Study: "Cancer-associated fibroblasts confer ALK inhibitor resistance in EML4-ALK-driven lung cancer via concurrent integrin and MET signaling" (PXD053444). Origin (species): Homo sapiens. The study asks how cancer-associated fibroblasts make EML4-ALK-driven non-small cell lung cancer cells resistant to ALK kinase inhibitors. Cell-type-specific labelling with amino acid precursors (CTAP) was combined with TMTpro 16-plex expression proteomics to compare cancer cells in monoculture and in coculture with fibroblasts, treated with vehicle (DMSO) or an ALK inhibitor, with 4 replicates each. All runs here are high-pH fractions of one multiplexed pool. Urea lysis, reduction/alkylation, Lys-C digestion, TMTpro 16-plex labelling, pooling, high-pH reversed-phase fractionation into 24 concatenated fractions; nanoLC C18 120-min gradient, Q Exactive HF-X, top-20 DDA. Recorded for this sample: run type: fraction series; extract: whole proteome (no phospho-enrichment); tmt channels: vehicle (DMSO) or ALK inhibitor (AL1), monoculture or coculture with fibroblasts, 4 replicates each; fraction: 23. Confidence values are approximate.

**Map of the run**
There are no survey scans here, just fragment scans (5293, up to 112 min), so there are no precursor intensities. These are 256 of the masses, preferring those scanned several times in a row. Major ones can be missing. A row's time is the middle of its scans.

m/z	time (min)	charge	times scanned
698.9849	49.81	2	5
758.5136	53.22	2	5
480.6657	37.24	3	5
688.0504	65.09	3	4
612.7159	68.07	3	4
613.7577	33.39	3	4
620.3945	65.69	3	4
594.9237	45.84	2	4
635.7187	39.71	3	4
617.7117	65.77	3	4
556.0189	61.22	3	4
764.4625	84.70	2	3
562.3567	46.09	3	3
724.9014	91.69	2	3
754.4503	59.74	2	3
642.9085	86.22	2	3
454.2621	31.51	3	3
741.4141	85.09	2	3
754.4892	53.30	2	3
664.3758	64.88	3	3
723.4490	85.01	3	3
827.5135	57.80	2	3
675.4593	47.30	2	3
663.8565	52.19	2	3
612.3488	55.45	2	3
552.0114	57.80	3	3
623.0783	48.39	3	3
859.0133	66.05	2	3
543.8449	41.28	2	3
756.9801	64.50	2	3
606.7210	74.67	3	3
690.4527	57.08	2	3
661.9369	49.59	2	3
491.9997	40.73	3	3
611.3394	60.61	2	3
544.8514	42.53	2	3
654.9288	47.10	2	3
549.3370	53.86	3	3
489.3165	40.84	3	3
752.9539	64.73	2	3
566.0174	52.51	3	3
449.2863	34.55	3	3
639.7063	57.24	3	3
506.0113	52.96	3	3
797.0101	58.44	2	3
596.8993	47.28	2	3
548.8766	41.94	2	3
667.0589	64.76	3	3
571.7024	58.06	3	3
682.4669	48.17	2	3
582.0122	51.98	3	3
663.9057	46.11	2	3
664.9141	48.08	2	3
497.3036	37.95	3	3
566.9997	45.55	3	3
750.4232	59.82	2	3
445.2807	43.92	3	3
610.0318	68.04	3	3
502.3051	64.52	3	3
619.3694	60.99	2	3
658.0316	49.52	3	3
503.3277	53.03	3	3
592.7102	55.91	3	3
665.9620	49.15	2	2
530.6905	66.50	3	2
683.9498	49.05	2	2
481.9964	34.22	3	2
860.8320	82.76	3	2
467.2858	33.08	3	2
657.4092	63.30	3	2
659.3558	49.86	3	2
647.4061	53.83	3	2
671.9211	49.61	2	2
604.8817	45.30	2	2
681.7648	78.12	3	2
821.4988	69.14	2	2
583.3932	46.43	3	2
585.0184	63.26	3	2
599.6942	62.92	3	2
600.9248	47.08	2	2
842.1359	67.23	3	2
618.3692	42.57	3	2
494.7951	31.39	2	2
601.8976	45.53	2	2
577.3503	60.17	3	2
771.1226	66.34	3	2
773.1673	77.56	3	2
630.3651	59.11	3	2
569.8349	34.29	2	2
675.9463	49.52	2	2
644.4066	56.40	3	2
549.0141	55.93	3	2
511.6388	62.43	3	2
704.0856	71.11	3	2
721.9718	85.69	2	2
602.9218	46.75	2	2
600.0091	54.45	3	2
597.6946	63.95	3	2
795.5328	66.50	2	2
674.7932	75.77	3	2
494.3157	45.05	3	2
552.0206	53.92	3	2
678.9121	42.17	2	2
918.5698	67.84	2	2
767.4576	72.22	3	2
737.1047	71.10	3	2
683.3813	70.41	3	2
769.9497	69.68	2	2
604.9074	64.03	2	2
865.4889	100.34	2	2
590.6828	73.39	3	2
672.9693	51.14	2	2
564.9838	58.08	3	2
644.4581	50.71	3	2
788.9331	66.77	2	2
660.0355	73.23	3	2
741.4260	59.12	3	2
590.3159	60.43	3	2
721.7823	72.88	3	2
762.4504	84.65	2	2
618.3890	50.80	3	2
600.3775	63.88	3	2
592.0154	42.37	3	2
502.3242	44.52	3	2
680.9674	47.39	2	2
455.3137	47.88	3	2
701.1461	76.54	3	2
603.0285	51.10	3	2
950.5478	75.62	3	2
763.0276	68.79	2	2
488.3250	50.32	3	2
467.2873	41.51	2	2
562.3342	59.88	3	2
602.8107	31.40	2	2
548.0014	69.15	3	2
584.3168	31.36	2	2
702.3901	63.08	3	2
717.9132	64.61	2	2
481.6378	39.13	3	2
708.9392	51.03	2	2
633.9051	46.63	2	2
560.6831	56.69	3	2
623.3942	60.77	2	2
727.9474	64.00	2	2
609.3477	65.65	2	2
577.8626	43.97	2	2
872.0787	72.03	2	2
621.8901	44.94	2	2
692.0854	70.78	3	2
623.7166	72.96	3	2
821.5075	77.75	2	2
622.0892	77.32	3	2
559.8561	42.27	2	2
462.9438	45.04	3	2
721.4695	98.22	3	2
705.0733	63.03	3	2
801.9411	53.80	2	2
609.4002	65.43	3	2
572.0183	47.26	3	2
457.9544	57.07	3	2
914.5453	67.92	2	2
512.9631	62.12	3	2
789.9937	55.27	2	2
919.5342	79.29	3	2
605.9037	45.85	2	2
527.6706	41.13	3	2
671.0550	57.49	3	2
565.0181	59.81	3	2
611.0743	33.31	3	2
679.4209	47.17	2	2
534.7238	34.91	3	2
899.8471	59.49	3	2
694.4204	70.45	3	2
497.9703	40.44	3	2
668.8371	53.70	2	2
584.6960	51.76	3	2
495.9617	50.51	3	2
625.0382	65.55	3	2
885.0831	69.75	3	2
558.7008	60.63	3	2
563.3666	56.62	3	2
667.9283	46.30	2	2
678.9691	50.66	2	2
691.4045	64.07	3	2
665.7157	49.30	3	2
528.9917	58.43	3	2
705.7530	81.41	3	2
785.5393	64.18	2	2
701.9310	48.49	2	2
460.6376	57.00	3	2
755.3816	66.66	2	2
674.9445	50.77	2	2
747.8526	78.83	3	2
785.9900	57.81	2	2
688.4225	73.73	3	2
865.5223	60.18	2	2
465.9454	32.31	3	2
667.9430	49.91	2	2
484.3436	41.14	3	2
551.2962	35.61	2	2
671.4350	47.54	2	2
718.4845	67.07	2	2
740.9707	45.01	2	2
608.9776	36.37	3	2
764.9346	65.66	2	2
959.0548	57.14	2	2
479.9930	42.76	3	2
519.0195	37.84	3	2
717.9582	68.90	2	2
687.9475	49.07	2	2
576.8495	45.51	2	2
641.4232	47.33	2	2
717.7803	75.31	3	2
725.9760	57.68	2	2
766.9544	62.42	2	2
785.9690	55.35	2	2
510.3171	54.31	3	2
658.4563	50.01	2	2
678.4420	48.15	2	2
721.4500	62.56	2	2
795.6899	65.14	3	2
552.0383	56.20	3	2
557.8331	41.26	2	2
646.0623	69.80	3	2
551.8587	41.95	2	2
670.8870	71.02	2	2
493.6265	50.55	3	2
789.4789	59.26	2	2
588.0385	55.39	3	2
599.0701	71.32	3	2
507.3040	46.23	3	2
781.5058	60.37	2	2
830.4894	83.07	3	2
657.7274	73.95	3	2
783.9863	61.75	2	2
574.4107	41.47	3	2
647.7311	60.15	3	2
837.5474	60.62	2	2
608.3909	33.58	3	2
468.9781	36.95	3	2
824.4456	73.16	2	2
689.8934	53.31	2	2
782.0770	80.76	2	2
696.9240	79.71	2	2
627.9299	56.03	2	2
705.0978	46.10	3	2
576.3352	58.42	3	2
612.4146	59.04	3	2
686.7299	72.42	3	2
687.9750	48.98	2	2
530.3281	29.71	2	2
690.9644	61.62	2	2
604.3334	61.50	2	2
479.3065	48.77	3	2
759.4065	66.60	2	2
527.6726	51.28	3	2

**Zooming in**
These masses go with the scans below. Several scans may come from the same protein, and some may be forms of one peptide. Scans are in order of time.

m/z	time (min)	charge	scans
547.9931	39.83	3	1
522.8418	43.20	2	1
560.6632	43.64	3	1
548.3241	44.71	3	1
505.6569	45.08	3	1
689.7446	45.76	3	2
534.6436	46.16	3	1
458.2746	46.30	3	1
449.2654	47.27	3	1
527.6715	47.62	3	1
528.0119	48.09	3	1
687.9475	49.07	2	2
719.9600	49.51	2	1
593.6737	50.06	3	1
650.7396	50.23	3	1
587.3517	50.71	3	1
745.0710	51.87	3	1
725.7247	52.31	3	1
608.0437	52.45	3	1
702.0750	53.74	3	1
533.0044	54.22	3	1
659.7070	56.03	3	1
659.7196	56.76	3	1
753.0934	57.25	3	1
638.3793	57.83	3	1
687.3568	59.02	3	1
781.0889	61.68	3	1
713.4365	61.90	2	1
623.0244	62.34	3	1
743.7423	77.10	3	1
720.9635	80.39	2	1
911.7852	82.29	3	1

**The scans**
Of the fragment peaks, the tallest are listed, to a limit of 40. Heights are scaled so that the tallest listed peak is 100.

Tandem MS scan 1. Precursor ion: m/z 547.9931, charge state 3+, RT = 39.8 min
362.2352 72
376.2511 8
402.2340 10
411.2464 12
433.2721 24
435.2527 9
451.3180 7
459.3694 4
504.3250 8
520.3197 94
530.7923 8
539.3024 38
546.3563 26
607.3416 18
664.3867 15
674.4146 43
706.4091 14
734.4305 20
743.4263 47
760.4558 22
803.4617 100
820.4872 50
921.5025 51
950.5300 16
Interpretation: [+304.2071]-AGLQFPVGRVHR selected as M+1
Assignment confidence: 99%
Peak annotations:
m/z 411.2464: y3+
m/z 820.4872: y7+
m/z 376.2511: b1+
m/z 433.2721: b2+
m/z 546.3563: b3+
m/z 674.4146: b4+
m/z 607.3416: y5-NH3+
m/z 706.4091: y6-NH3+
m/z 402.2340: y7-NH3++
m/z 950.5300: y8-NH3+

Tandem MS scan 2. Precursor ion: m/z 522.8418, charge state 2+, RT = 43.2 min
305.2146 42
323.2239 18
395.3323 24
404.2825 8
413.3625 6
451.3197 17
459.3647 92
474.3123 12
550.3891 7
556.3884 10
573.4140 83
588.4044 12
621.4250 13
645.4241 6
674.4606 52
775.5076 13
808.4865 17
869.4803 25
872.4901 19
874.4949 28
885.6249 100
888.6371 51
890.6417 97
Interpretation: no peptide assigned

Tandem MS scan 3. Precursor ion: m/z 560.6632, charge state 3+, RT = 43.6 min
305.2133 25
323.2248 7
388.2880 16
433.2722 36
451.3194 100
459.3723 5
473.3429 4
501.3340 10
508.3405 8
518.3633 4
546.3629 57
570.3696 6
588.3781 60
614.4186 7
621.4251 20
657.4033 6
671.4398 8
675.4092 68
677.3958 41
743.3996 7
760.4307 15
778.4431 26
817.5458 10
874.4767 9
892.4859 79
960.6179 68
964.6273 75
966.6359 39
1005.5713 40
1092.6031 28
Interpretation: [+304.2071]-QLMTNLSHK[+304.2071]
Assignment confidence: 99%
Peak annotations:
m/z 451.3194: y1+
m/z 588.3781: y2+
m/z 675.4092: y3+
m/z 433.2722: b1+
m/z 677.3958: b3+
m/z 778.4431: b4+
m/z 892.4859: b5+
m/z 1005.5713: b6+
m/z 1092.6031: b7+
m/z 570.3696: y2-H2O+
m/z 657.4033: y3-H2O+
m/z 760.4307: b4-H2O+
m/z 874.4767: b5-H2O+
m/z 518.3633: a2+
m/z 305.2133: cleaved tag

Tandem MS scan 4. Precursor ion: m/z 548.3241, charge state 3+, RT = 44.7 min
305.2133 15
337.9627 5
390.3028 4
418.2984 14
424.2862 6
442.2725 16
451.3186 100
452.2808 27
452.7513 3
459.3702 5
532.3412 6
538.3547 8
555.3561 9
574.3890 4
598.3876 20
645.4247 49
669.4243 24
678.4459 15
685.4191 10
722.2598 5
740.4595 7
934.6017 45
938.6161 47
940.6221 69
Interpretation: [+304.2071]-HLYNAAAFK[+304.2071]
Assignment confidence: 99%
Peak annotations:
m/z 451.3186: y1+
m/z 598.3876: y2+
m/z 669.4243: y3+
m/z 740.4595: y4+
m/z 442.2725: b1+
m/z 555.3561: b2+
m/z 305.2133: cleaved tag

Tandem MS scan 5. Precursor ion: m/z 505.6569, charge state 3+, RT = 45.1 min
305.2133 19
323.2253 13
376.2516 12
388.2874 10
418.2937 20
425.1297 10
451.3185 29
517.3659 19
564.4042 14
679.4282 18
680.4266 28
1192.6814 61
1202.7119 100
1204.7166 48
Interpretation: [+304.2071]-IVYRDLK[+304.2071]
Assignment confidence: 90%
Other possibilities: [+304.2071]-LVYRDLK[+304.2071] (confidence 5%)
These differ only by I and L, which have the same mass.
Peak annotations for the leading candidate:
m/z 451.3185: y1+
m/z 564.4042: y2+
m/z 679.4282: y3+
m/z 418.2937: b1+
m/z 517.3659: b2+
m/z 680.4266: b3+
m/z 305.2133: cleaved tag

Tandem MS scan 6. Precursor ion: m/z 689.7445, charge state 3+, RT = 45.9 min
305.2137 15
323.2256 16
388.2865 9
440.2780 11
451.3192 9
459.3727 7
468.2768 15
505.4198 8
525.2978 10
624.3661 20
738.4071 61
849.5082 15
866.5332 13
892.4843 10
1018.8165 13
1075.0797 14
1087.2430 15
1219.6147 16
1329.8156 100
Interpretation: [+304.2071]-YGVNPGPIVGTTRK[+304.2071]
Assignment confidence: 99%
Peak annotations:
m/z 451.3192: y1+
m/z 866.5332: y5+
m/z 1329.8156: y10+
m/z 468.2768: b1+
m/z 525.2978: b2+
m/z 624.3661: b3+
m/z 738.4071: b4+
m/z 892.4843: b6+
m/z 849.5082: y5-NH3+
m/z 440.2780: a1+
m/z 305.2137: cleaved tag

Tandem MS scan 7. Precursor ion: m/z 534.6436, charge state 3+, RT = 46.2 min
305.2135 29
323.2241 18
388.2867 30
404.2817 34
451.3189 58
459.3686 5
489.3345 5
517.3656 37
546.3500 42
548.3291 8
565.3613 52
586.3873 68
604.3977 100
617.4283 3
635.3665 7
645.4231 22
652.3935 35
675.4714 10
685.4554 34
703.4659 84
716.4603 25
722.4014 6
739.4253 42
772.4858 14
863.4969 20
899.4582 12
Interpretation: [+304.2071]-VLSVC[+57.0215]SSNK[+304.2071]
Assignment confidence: 99%
Peak annotations:
m/z 451.3189: y1+
m/z 565.3613: y2+
m/z 652.3935: y3+
m/z 739.4253: y4+
m/z 899.4582: y5+
m/z 404.2817: b1+
m/z 517.3656: b2+
m/z 604.3977: b3+
m/z 703.4659: b4+
m/z 863.4969: b5+
m/z 635.3665: y3-NH3+
m/z 722.4014: y4-NH3+
m/z 586.3873: b3-H2O+
m/z 685.4554: b4-H2O+
m/z 675.4714: a4+
m/z 305.2135: cleaved tag

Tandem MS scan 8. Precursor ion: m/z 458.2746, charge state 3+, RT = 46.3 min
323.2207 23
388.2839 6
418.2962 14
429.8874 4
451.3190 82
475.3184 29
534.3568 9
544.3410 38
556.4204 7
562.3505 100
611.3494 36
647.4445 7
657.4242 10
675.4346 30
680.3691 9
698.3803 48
Interpretation: [+304.2071]-LGSISC[+57.0215]K[+304.2071]
Assignment confidence: 99%
Peak annotations:
m/z 451.3190: y1+
m/z 611.3494: y2+
m/z 698.3803: y3+
m/z 418.2962: b1+
m/z 475.3184: b2+
m/z 562.3505: b3+
m/z 675.4346: b4+
m/z 680.3691: y3-H2O+
m/z 544.3410: b3-H2O+
m/z 657.4242: b4-H2O+
m/z 534.3568: a3+

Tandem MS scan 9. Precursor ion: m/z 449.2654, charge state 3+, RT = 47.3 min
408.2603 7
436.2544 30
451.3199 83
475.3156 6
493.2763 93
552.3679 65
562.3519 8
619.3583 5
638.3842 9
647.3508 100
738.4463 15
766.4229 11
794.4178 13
Interpretation: [+304.2071]-MGPGFTK[+304.2071]
Assignment confidence: 99%
Peak annotations:
m/z 451.3199: y1+
m/z 552.3679: y2+
m/z 436.2544: b1+
m/z 493.2763: b2+
m/z 647.3508: b4+
m/z 794.4178: b5+
m/z 738.4463: y4-H2O+
m/z 408.2603: a1+
m/z 619.3583: a4+
m/z 766.4229: a5+

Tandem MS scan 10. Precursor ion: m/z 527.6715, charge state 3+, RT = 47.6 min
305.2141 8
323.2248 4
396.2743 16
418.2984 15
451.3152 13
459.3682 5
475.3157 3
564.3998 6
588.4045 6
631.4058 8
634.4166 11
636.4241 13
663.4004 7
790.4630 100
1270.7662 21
Interpretation: [+304.2071]-IGLSDARLK[+304.2071]
Assignment confidence: 99%
Peak annotations:
m/z 451.3152: y1+
m/z 564.3998: y2+
m/z 396.2743: y4++
m/z 418.2984: b1+
m/z 475.3157: b2+
m/z 588.4045: b3+
m/z 790.4630: b5+
m/z 305.2141: cleaved tag

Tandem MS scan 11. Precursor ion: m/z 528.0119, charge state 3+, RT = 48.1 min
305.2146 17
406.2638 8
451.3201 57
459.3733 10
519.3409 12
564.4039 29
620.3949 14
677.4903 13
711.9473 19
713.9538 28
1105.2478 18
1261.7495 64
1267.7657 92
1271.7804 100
Interpretation: [+304.2071]-TLTERLLK[+304.2071]
Assignment confidence: 95%
Peak annotations:
m/z 451.3201: y1+
m/z 564.4039: y2+
m/z 677.4903: y3+
m/z 406.2638: b1+
m/z 519.3409: b2+
m/z 620.3949: b3+
m/z 305.2146: cleaved tag

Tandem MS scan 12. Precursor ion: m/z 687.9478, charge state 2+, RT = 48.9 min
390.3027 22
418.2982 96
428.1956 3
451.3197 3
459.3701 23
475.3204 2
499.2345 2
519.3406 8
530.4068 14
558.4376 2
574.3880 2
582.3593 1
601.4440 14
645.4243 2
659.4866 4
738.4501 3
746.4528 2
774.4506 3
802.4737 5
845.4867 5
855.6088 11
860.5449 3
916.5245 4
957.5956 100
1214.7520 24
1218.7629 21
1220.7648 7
Interpretation: none found

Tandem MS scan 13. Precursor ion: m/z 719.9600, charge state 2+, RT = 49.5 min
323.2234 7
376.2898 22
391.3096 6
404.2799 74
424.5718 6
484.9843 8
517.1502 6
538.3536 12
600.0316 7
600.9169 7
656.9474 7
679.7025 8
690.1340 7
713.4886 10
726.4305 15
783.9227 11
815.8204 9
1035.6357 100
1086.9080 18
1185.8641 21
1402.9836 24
Interpretation: [+304.2071]-VPVITSSK[+304.2071]
Assignment confidence: 40%
Other possibilities: something unlisted (confidence 60%)
Peak annotations:
m/z 538.3536: y2+
m/z 726.4305: y4+
m/z 1035.6357: y7+
m/z 404.2799: b1+
m/z 713.4886: b4+
m/z 376.2898: a1+

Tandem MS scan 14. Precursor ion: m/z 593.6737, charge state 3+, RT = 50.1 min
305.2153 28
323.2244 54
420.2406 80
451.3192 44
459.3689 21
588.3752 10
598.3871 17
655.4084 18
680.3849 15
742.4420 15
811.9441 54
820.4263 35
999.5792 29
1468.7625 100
Interpretation: [+304.2071]-DFGRGLSSGFK[+304.2071]
Assignment confidence: 99%
Peak annotations:
m/z 451.3192: y1+
m/z 598.3871: y2+
m/z 655.4084: y3+
m/z 742.4420: y4+
m/z 999.5792: y7+
m/z 680.3849: y10++
m/z 420.2406: b1+
m/z 820.4263: b5-NH3+
m/z 305.2153: cleaved tag

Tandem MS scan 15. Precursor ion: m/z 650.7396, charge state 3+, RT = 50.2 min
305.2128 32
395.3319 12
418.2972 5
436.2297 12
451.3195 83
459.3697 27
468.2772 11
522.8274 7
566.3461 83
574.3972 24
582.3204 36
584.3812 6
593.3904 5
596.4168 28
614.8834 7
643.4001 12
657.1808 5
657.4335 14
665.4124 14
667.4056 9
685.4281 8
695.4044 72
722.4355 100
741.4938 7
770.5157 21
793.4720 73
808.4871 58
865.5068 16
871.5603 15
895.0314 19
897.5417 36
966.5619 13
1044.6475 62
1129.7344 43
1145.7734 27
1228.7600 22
Interpretation: [+304.2071]-IRIATGQIAGVDK[+304.2071]
Assignment confidence: 99%
Peak annotations:
m/z 451.3195: y1+
m/z 566.3461: y2+
m/z 665.4124: y3+
m/z 722.4355: y4+
m/z 793.4720: y5+
m/z 418.2972: b1+
m/z 574.3972: b2+
m/z 1044.6475: b7+
m/z 522.8274: b7++
m/z 1228.7600: b9+
m/z 614.8834: b9++
m/z 643.4001: b10++
m/z 741.4938: b4-NH3+
m/z 305.2128: cleaved tag

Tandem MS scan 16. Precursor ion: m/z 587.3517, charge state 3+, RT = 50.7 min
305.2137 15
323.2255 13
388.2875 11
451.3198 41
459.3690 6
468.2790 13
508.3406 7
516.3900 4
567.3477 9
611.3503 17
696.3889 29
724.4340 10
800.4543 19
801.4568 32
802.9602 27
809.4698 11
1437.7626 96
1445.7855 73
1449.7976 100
Interpretation: [+304.2071]-YVEIARLC[+57.0215]K[+304.2071]
Assignment confidence: 99%
Peak annotations:
m/z 451.3198: y1+
m/z 611.3503: y2+
m/z 724.4340: y3+
m/z 468.2790: b1+
m/z 567.3477: b2+
m/z 696.3889: b3+
m/z 809.4698: b4+
m/z 305.2137: cleaved tag

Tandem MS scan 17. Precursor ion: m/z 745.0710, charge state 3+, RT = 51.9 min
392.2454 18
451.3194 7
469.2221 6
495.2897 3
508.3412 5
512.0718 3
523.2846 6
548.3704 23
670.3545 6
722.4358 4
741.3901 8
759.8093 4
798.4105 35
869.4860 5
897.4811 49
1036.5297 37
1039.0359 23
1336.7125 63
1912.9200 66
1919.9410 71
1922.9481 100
Interpretation: [+304.2071]-SMFAGVPTMRESSPK[+304.2071]
Assignment confidence: 99%
Peak annotations:
m/z 451.3194: y1+
m/z 548.3704: y2+
m/z 722.4358: y4+
m/z 1336.7125: y9+
m/z 392.2454: b1+
m/z 523.2846: b2+
m/z 670.3545: b3+
m/z 741.3901: b4+
m/z 798.4105: b5+
m/z 897.4811: b6+
m/z 495.2897: a2+
m/z 869.4860: a6+

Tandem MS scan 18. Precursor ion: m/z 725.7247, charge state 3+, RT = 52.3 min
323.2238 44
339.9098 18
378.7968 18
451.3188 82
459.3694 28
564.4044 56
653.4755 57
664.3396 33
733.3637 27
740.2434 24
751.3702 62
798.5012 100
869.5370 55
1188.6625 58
Interpretation: [+304.2071]-GAC[+57.0215]ASHVSTMASFLK[+304.2071]
Assignment confidence: 99%
Peak annotations:
m/z 451.3188: y1+
m/z 564.4044: y2+
m/z 798.5012: y4+
m/z 869.5370: y5+
m/z 1188.6625: y8+
m/z 664.3396: b4+
m/z 751.3702: b5+
m/z 733.3637: b5-H2O+

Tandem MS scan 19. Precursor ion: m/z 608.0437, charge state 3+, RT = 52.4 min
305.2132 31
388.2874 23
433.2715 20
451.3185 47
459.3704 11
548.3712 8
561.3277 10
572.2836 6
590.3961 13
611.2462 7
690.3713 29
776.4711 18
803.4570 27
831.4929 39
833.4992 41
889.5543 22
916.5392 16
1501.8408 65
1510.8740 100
Interpretation: [+304.2071]-QQEIILWRK[+304.2071]
Assignment confidence: 99%
Peak annotations:
m/z 451.3185: y1+
m/z 433.2715: b1+
m/z 561.3277: b2+
m/z 690.3713: b3+
m/z 803.4570: b4+
m/z 916.5392: b5+
m/z 590.3961: y2-NH3+
m/z 776.4711: y3-NH3+
m/z 889.5543: y4-NH3+
m/z 305.2132: cleaved tag

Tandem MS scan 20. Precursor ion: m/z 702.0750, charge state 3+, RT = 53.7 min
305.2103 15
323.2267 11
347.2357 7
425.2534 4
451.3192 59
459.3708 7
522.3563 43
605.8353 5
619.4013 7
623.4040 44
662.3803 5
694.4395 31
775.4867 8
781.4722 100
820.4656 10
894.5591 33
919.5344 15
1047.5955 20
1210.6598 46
Interpretation: [+304.2071]-REMVVQYISATAK[+304.2071]
Assignment confidence: 99%
Peak annotations:
m/z 451.3192: y1+
m/z 522.3563: y2+
m/z 623.4040: y3+
m/z 694.4395: y4+
m/z 781.4722: y5+
m/z 894.5591: y6+
m/z 820.4656: b4+
m/z 919.5344: b5+
m/z 1047.5955: b6+
m/z 1210.6598: b7+
m/z 605.8353: b7++
m/z 662.3803: b8++

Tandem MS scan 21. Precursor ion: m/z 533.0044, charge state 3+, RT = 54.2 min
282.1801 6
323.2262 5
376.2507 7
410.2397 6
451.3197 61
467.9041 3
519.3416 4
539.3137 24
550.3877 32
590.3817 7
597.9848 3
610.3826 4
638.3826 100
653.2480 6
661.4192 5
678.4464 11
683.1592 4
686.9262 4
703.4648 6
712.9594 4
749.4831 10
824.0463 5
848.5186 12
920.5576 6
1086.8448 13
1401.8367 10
Interpretation: [+304.2071]-AYVPIAQVK[+304.2071]
Assignment confidence: 99%
Peak annotations:
m/z 451.3197: y1+
m/z 550.3877: y2+
m/z 678.4464: y3+
m/z 749.4831: y4+
m/z 376.2507: b1+
m/z 539.3137: b2+
m/z 638.3826: b3+
m/z 848.5186: b5+
m/z 661.4192: y3-NH3+
m/z 610.3826: a3+
m/z 282.1801: int(PIA)
m/z 410.2397: int(PIAQ)

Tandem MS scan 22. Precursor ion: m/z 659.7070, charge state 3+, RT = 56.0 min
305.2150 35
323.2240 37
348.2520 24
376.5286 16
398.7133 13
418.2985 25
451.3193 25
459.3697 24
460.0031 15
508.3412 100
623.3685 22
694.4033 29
Interpretation: [+304.2071]-LFENLRNYDGK[+304.2071]
Assignment confidence: 99%
Peak annotations:
m/z 451.3193: y1+
m/z 508.3412: y2+
m/z 623.3685: y3+
m/z 418.2985: b1+
m/z 694.4033: b3+
m/z 305.2150: cleaved tag

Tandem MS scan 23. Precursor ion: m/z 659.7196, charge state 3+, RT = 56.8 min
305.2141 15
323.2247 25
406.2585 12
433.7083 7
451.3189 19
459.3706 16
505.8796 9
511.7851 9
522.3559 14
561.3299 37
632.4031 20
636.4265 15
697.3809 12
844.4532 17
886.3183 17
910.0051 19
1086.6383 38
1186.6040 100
Interpretation: [+304.2071]-TYQFLNDIRAK[+304.2071]
Assignment confidence: 99%
Peak annotations:
m/z 451.3189: y1+
m/z 522.3559: y2+
m/z 406.2585: b1+
m/z 697.3809: b3+
m/z 844.4532: b4+
m/z 1186.6040: b7+
m/z 305.2141: cleaved tag

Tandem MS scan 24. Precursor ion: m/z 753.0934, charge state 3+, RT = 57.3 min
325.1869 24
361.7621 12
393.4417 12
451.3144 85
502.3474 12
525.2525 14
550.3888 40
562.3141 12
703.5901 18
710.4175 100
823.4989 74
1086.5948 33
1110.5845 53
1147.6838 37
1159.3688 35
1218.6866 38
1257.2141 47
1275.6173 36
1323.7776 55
Interpretation: [+304.2071]-RTFDATNPLNLC[+57.0215]VK[+304.2071]
Assignment confidence: 90%
Peak annotations:
m/z 451.3144: y1+
m/z 550.3888: y2+
m/z 710.4175: y3+
m/z 823.4989: y4+
m/z 1147.6838: y7+
m/z 1110.5845: b7+
m/z 325.1869: int(NPL)

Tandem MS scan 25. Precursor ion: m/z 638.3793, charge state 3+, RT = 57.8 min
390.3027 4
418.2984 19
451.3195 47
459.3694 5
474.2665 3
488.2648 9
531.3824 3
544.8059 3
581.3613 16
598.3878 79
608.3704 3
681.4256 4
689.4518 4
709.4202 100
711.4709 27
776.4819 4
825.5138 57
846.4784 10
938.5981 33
Interpretation: [+304.2071]-LYQHEINLFK[+304.2071]
Assignment confidence: 99%
Peak annotations:
m/z 451.3195: y1+
m/z 598.3878: y2+
m/z 711.4709: y3+
m/z 825.5138: y4+
m/z 938.5981: y5+
m/z 418.2984: b1+
m/z 581.3613: b2+
m/z 709.4202: b3+
m/z 846.4784: b4+
m/z 488.2648: b5++
m/z 544.8059: b6++
m/z 390.3027: a1+
m/z 681.4256: a3+

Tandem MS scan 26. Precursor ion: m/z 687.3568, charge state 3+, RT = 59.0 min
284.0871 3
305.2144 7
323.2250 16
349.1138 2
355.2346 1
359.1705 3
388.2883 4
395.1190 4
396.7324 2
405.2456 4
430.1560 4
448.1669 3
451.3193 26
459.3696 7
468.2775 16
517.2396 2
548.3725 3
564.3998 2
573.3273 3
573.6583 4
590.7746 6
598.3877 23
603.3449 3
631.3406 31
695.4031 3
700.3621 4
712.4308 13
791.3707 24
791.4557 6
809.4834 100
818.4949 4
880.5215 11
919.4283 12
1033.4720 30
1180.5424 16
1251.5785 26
Interpretation: [+304.2071]-YYC[+57.0215]QNFAPNFK[+304.2071]
Assignment confidence: 99%
Peak annotations:
m/z 451.3193: y1+
m/z 598.3877: y2+
m/z 712.4308: y3+
m/z 809.4834: y4+
m/z 405.2456: y4++
m/z 880.5215: y5+
m/z 468.2775: b1+
m/z 631.3406: b2+
m/z 791.3707: b3+
m/z 919.4283: b4+
m/z 1033.4720: b5+
m/z 1180.5424: b6+
m/z 1251.5785: b7+
m/z 695.4031: y3-NH3+
m/z 396.7324: y4-NH3++
m/z 603.3449: a2+
m/z 359.1705: int(PNF)
m/z 305.2144: cleaved tag

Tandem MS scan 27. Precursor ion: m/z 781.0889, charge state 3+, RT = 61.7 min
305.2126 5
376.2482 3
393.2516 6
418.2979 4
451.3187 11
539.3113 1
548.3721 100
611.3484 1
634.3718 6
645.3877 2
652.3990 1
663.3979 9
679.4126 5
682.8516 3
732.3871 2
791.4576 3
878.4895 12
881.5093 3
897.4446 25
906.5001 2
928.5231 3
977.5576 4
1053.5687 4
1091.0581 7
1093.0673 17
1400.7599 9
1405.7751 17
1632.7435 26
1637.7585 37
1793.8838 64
Interpretation: [+304.2071]-AYLRDFMYVSQDPK[+304.2071]
Assignment confidence: 99%
Peak annotations:
m/z 451.3187: y1+
m/z 548.3721: y2+
m/z 663.3979: y3+
m/z 791.4576: y4+
m/z 878.4895: y5+
m/z 977.5576: y6+
m/z 376.2482: b1+
m/z 539.3113: b2+
m/z 652.3990: b3+
m/z 682.8516: b8++
m/z 732.3871: b9++
m/z 1793.8838: b12+
m/z 897.4446: b12++
m/z 645.3877: y3-H2O+
m/z 906.5001: b5-NH3+
m/z 1053.5687: b6-NH3+
m/z 305.2126: cleaved tag

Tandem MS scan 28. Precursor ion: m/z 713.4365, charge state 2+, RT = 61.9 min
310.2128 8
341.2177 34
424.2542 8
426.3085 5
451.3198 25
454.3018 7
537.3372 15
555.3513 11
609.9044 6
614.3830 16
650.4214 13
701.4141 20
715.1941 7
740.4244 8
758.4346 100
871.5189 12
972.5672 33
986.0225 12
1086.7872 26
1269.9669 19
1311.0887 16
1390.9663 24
Interpretation: NILLTIGSYK[+304.2071]
Assignment confidence: 99%
Peak annotations:
m/z 451.3198: y1+
m/z 614.3830: y2+
m/z 701.4141: y3+
m/z 758.4346: y4+
m/z 871.5189: y5+
m/z 972.5672: y6+
m/z 341.2177: b3+
m/z 454.3018: b4+
m/z 555.3513: b5+
m/z 740.4244: y4-H2O+
m/z 537.3372: b5-H2O+
m/z 650.4214: b6-H2O+
m/z 426.3085: a4+

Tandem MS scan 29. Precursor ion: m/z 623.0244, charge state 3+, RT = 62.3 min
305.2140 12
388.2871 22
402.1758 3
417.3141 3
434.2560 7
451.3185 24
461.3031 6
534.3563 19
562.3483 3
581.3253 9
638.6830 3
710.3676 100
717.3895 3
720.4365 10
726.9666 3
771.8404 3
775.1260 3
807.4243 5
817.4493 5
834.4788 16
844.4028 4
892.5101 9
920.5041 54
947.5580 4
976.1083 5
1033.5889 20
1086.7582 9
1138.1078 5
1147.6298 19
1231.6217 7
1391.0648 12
Interpretation: [+304.2071]-EFEPLPNWVK[+304.2071]
Assignment confidence: 99%
Peak annotations:
m/z 451.3185: y1+
m/z 947.5580: y5+
m/z 434.2560: b1+
m/z 581.3253: b2+
m/z 710.3676: b3+
m/z 807.4243: b4+
m/z 920.5041: b5+
m/z 892.5101: a5+
m/z 305.2140: cleaved tag

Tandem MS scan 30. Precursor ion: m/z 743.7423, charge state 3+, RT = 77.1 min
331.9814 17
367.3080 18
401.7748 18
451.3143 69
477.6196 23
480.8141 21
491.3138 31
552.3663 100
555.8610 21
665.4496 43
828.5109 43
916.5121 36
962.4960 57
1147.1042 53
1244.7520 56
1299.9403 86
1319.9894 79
Interpretation: [+304.2071]-SVPDC[+57.0215]VLYYYLTK[+304.2071]
Assignment confidence: 99%
Peak annotations:
m/z 451.3143: y1+
m/z 552.3663: y2+
m/z 665.4496: y3+
m/z 828.5109: y4+
m/z 491.3138: b2+
m/z 962.4960: b6+

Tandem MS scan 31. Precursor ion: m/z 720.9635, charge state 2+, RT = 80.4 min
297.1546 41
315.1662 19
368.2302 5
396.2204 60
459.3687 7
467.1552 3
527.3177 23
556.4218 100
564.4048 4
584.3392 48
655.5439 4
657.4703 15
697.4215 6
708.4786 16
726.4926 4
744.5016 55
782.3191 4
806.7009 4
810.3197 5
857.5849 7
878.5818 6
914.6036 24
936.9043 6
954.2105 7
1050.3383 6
Interpretation: unidentified

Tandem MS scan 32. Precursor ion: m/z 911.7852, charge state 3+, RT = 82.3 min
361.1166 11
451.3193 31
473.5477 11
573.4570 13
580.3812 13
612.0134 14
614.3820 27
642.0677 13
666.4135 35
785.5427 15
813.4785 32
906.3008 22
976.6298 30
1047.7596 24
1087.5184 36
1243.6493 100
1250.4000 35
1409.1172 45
Interpretation: [+304.2071]-TFIFSDLDYMGM[+15.9949]SSGFYK[+304.2071]
Assignment confidence: 60%
Other possibilities: [+304.2071]-TFIFSDLDYM[+15.9949]GMSSGFYK[+304.2071] (confidence 25%)
Positional isomers that this scan does not fully resolve.
Peak annotations for the leading candidate:
m/z 451.3193: y1+
m/z 614.3820: y2+
m/z 666.4135: b3+
m/z 813.4785: b4+
m/z 1243.6493: b8+

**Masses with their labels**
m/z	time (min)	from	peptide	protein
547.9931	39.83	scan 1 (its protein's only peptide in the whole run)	[+304.2071]-AGLQFPVGRVHR selected as M+1	H2AX (or a close relative) (rests on one peptide)
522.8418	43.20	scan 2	unknown	-
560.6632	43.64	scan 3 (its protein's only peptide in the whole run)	[+304.2071]-QLMTNLSHK[+304.2071]	RILPL1 (rests on one peptide)
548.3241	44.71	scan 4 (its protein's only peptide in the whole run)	[+304.2071]-HLYNAAAFK[+304.2071]	IFRD2 (rests on one peptide)
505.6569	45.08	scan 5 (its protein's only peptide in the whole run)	[+304.2071]-IVYRDLK[+304.2071]	AKT3 (or a close relative) (rests on one peptide)
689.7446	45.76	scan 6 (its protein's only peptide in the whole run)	[+304.2071]-YGVNPGPIVGTTRK[+304.2071]	TMPO (rests on one peptide)
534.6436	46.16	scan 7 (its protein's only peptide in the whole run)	[+304.2071]-VLSVC[+57.0215]SSNK[+304.2071]	CTNNB1 (rests on one peptide)
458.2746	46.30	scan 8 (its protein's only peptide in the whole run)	[+304.2071]-LGSISC[+57.0215]K[+304.2071]	YARS1 (rests on one peptide)
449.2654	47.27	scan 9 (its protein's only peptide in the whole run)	[+304.2071]-MGPGFTK[+304.2071]	PTGS1 (rests on one peptide)
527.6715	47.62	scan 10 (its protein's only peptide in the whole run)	[+304.2071]-IGLSDARLK[+304.2071]	POLDIP3 (rests on one peptide)
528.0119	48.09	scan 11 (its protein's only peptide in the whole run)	[+304.2071]-TLTERLLK[+304.2071]	MIA2 (or a close relative) (rests on one peptide)
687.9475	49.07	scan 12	unknown	-
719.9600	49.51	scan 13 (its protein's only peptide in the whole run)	[+304.2071]-VPVITSSK[+304.2071] (only a guess)	KCTD10, if the peptide is right (rests on one peptide)
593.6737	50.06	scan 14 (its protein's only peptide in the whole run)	[+304.2071]-DFGRGLSSGFK[+304.2071]	IRF2BPL (rests on one peptide)
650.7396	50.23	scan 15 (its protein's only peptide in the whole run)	[+304.2071]-IRIATGQIAGVDK[+304.2071]	EML4 (rests on one peptide)
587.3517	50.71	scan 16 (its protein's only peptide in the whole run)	[+304.2071]-YVEIARLC[+57.0215]K[+304.2071]	PPP6C (rests on one peptide)
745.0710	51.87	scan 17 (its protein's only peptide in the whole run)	[+304.2071]-SMFAGVPTMRESSPK[+304.2071]	SURF4 (rests on one peptide)
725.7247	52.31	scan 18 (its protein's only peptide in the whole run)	[+304.2071]-GAC[+57.0215]ASHVSTMASFLK[+304.2071]	DBNL (rests on one peptide)
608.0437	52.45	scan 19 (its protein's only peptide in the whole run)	[+304.2071]-QQEIILWRK[+304.2071]	VPS26A (rests on one peptide)
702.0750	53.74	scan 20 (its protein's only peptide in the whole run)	[+304.2071]-REMVVQYISATAK[+304.2071]	DIAPH2 (rests on one peptide)
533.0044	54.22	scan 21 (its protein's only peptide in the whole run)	[+304.2071]-AYVPIAQVK[+304.2071]	GPNMB (rests on one peptide)
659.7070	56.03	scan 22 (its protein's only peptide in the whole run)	[+304.2071]-LFENLRNYDGK[+304.2071]	PGM2 (rests on one peptide)
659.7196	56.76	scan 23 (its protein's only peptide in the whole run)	[+304.2071]-TYQFLNDIRAK[+304.2071]	RRP36 (rests on one peptide)
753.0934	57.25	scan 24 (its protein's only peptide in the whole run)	[+304.2071]-RTFDATNPLNLC[+57.0215]VK[+304.2071]	NEK9 (rests on one peptide)
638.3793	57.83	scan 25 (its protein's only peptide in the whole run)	[+304.2071]-LYQHEINLFK[+304.2071]	CEBPZ (rests on one peptide)
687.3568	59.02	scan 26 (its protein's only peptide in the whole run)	[+304.2071]-YYC[+57.0215]QNFAPNFK[+304.2071]	NACC1 (rests on one peptide)
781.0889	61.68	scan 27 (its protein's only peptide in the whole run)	[+304.2071]-AYLRDFMYVSQDPK[+304.2071]	HADHB (rests on one peptide)
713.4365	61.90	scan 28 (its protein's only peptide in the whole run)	NILLTIGSYK[+304.2071]	CAD (rests on one peptide)
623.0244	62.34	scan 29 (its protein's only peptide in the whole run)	[+304.2071]-EFEPLPNWVK[+304.2071]	HSP90B2P (rests on one peptide)
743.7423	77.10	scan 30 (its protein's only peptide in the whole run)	[+304.2071]-SVPDC[+57.0215]VLYYYLTK[+304.2071]	NCOR1 (rests on one peptide)
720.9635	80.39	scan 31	unknown	-
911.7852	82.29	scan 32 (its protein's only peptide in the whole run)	[+304.2071]-TFIFSDLDYMGM[+15.9949]SSGFYK[+304.2071] (site uncertain)	WARS1 (rests on one peptide)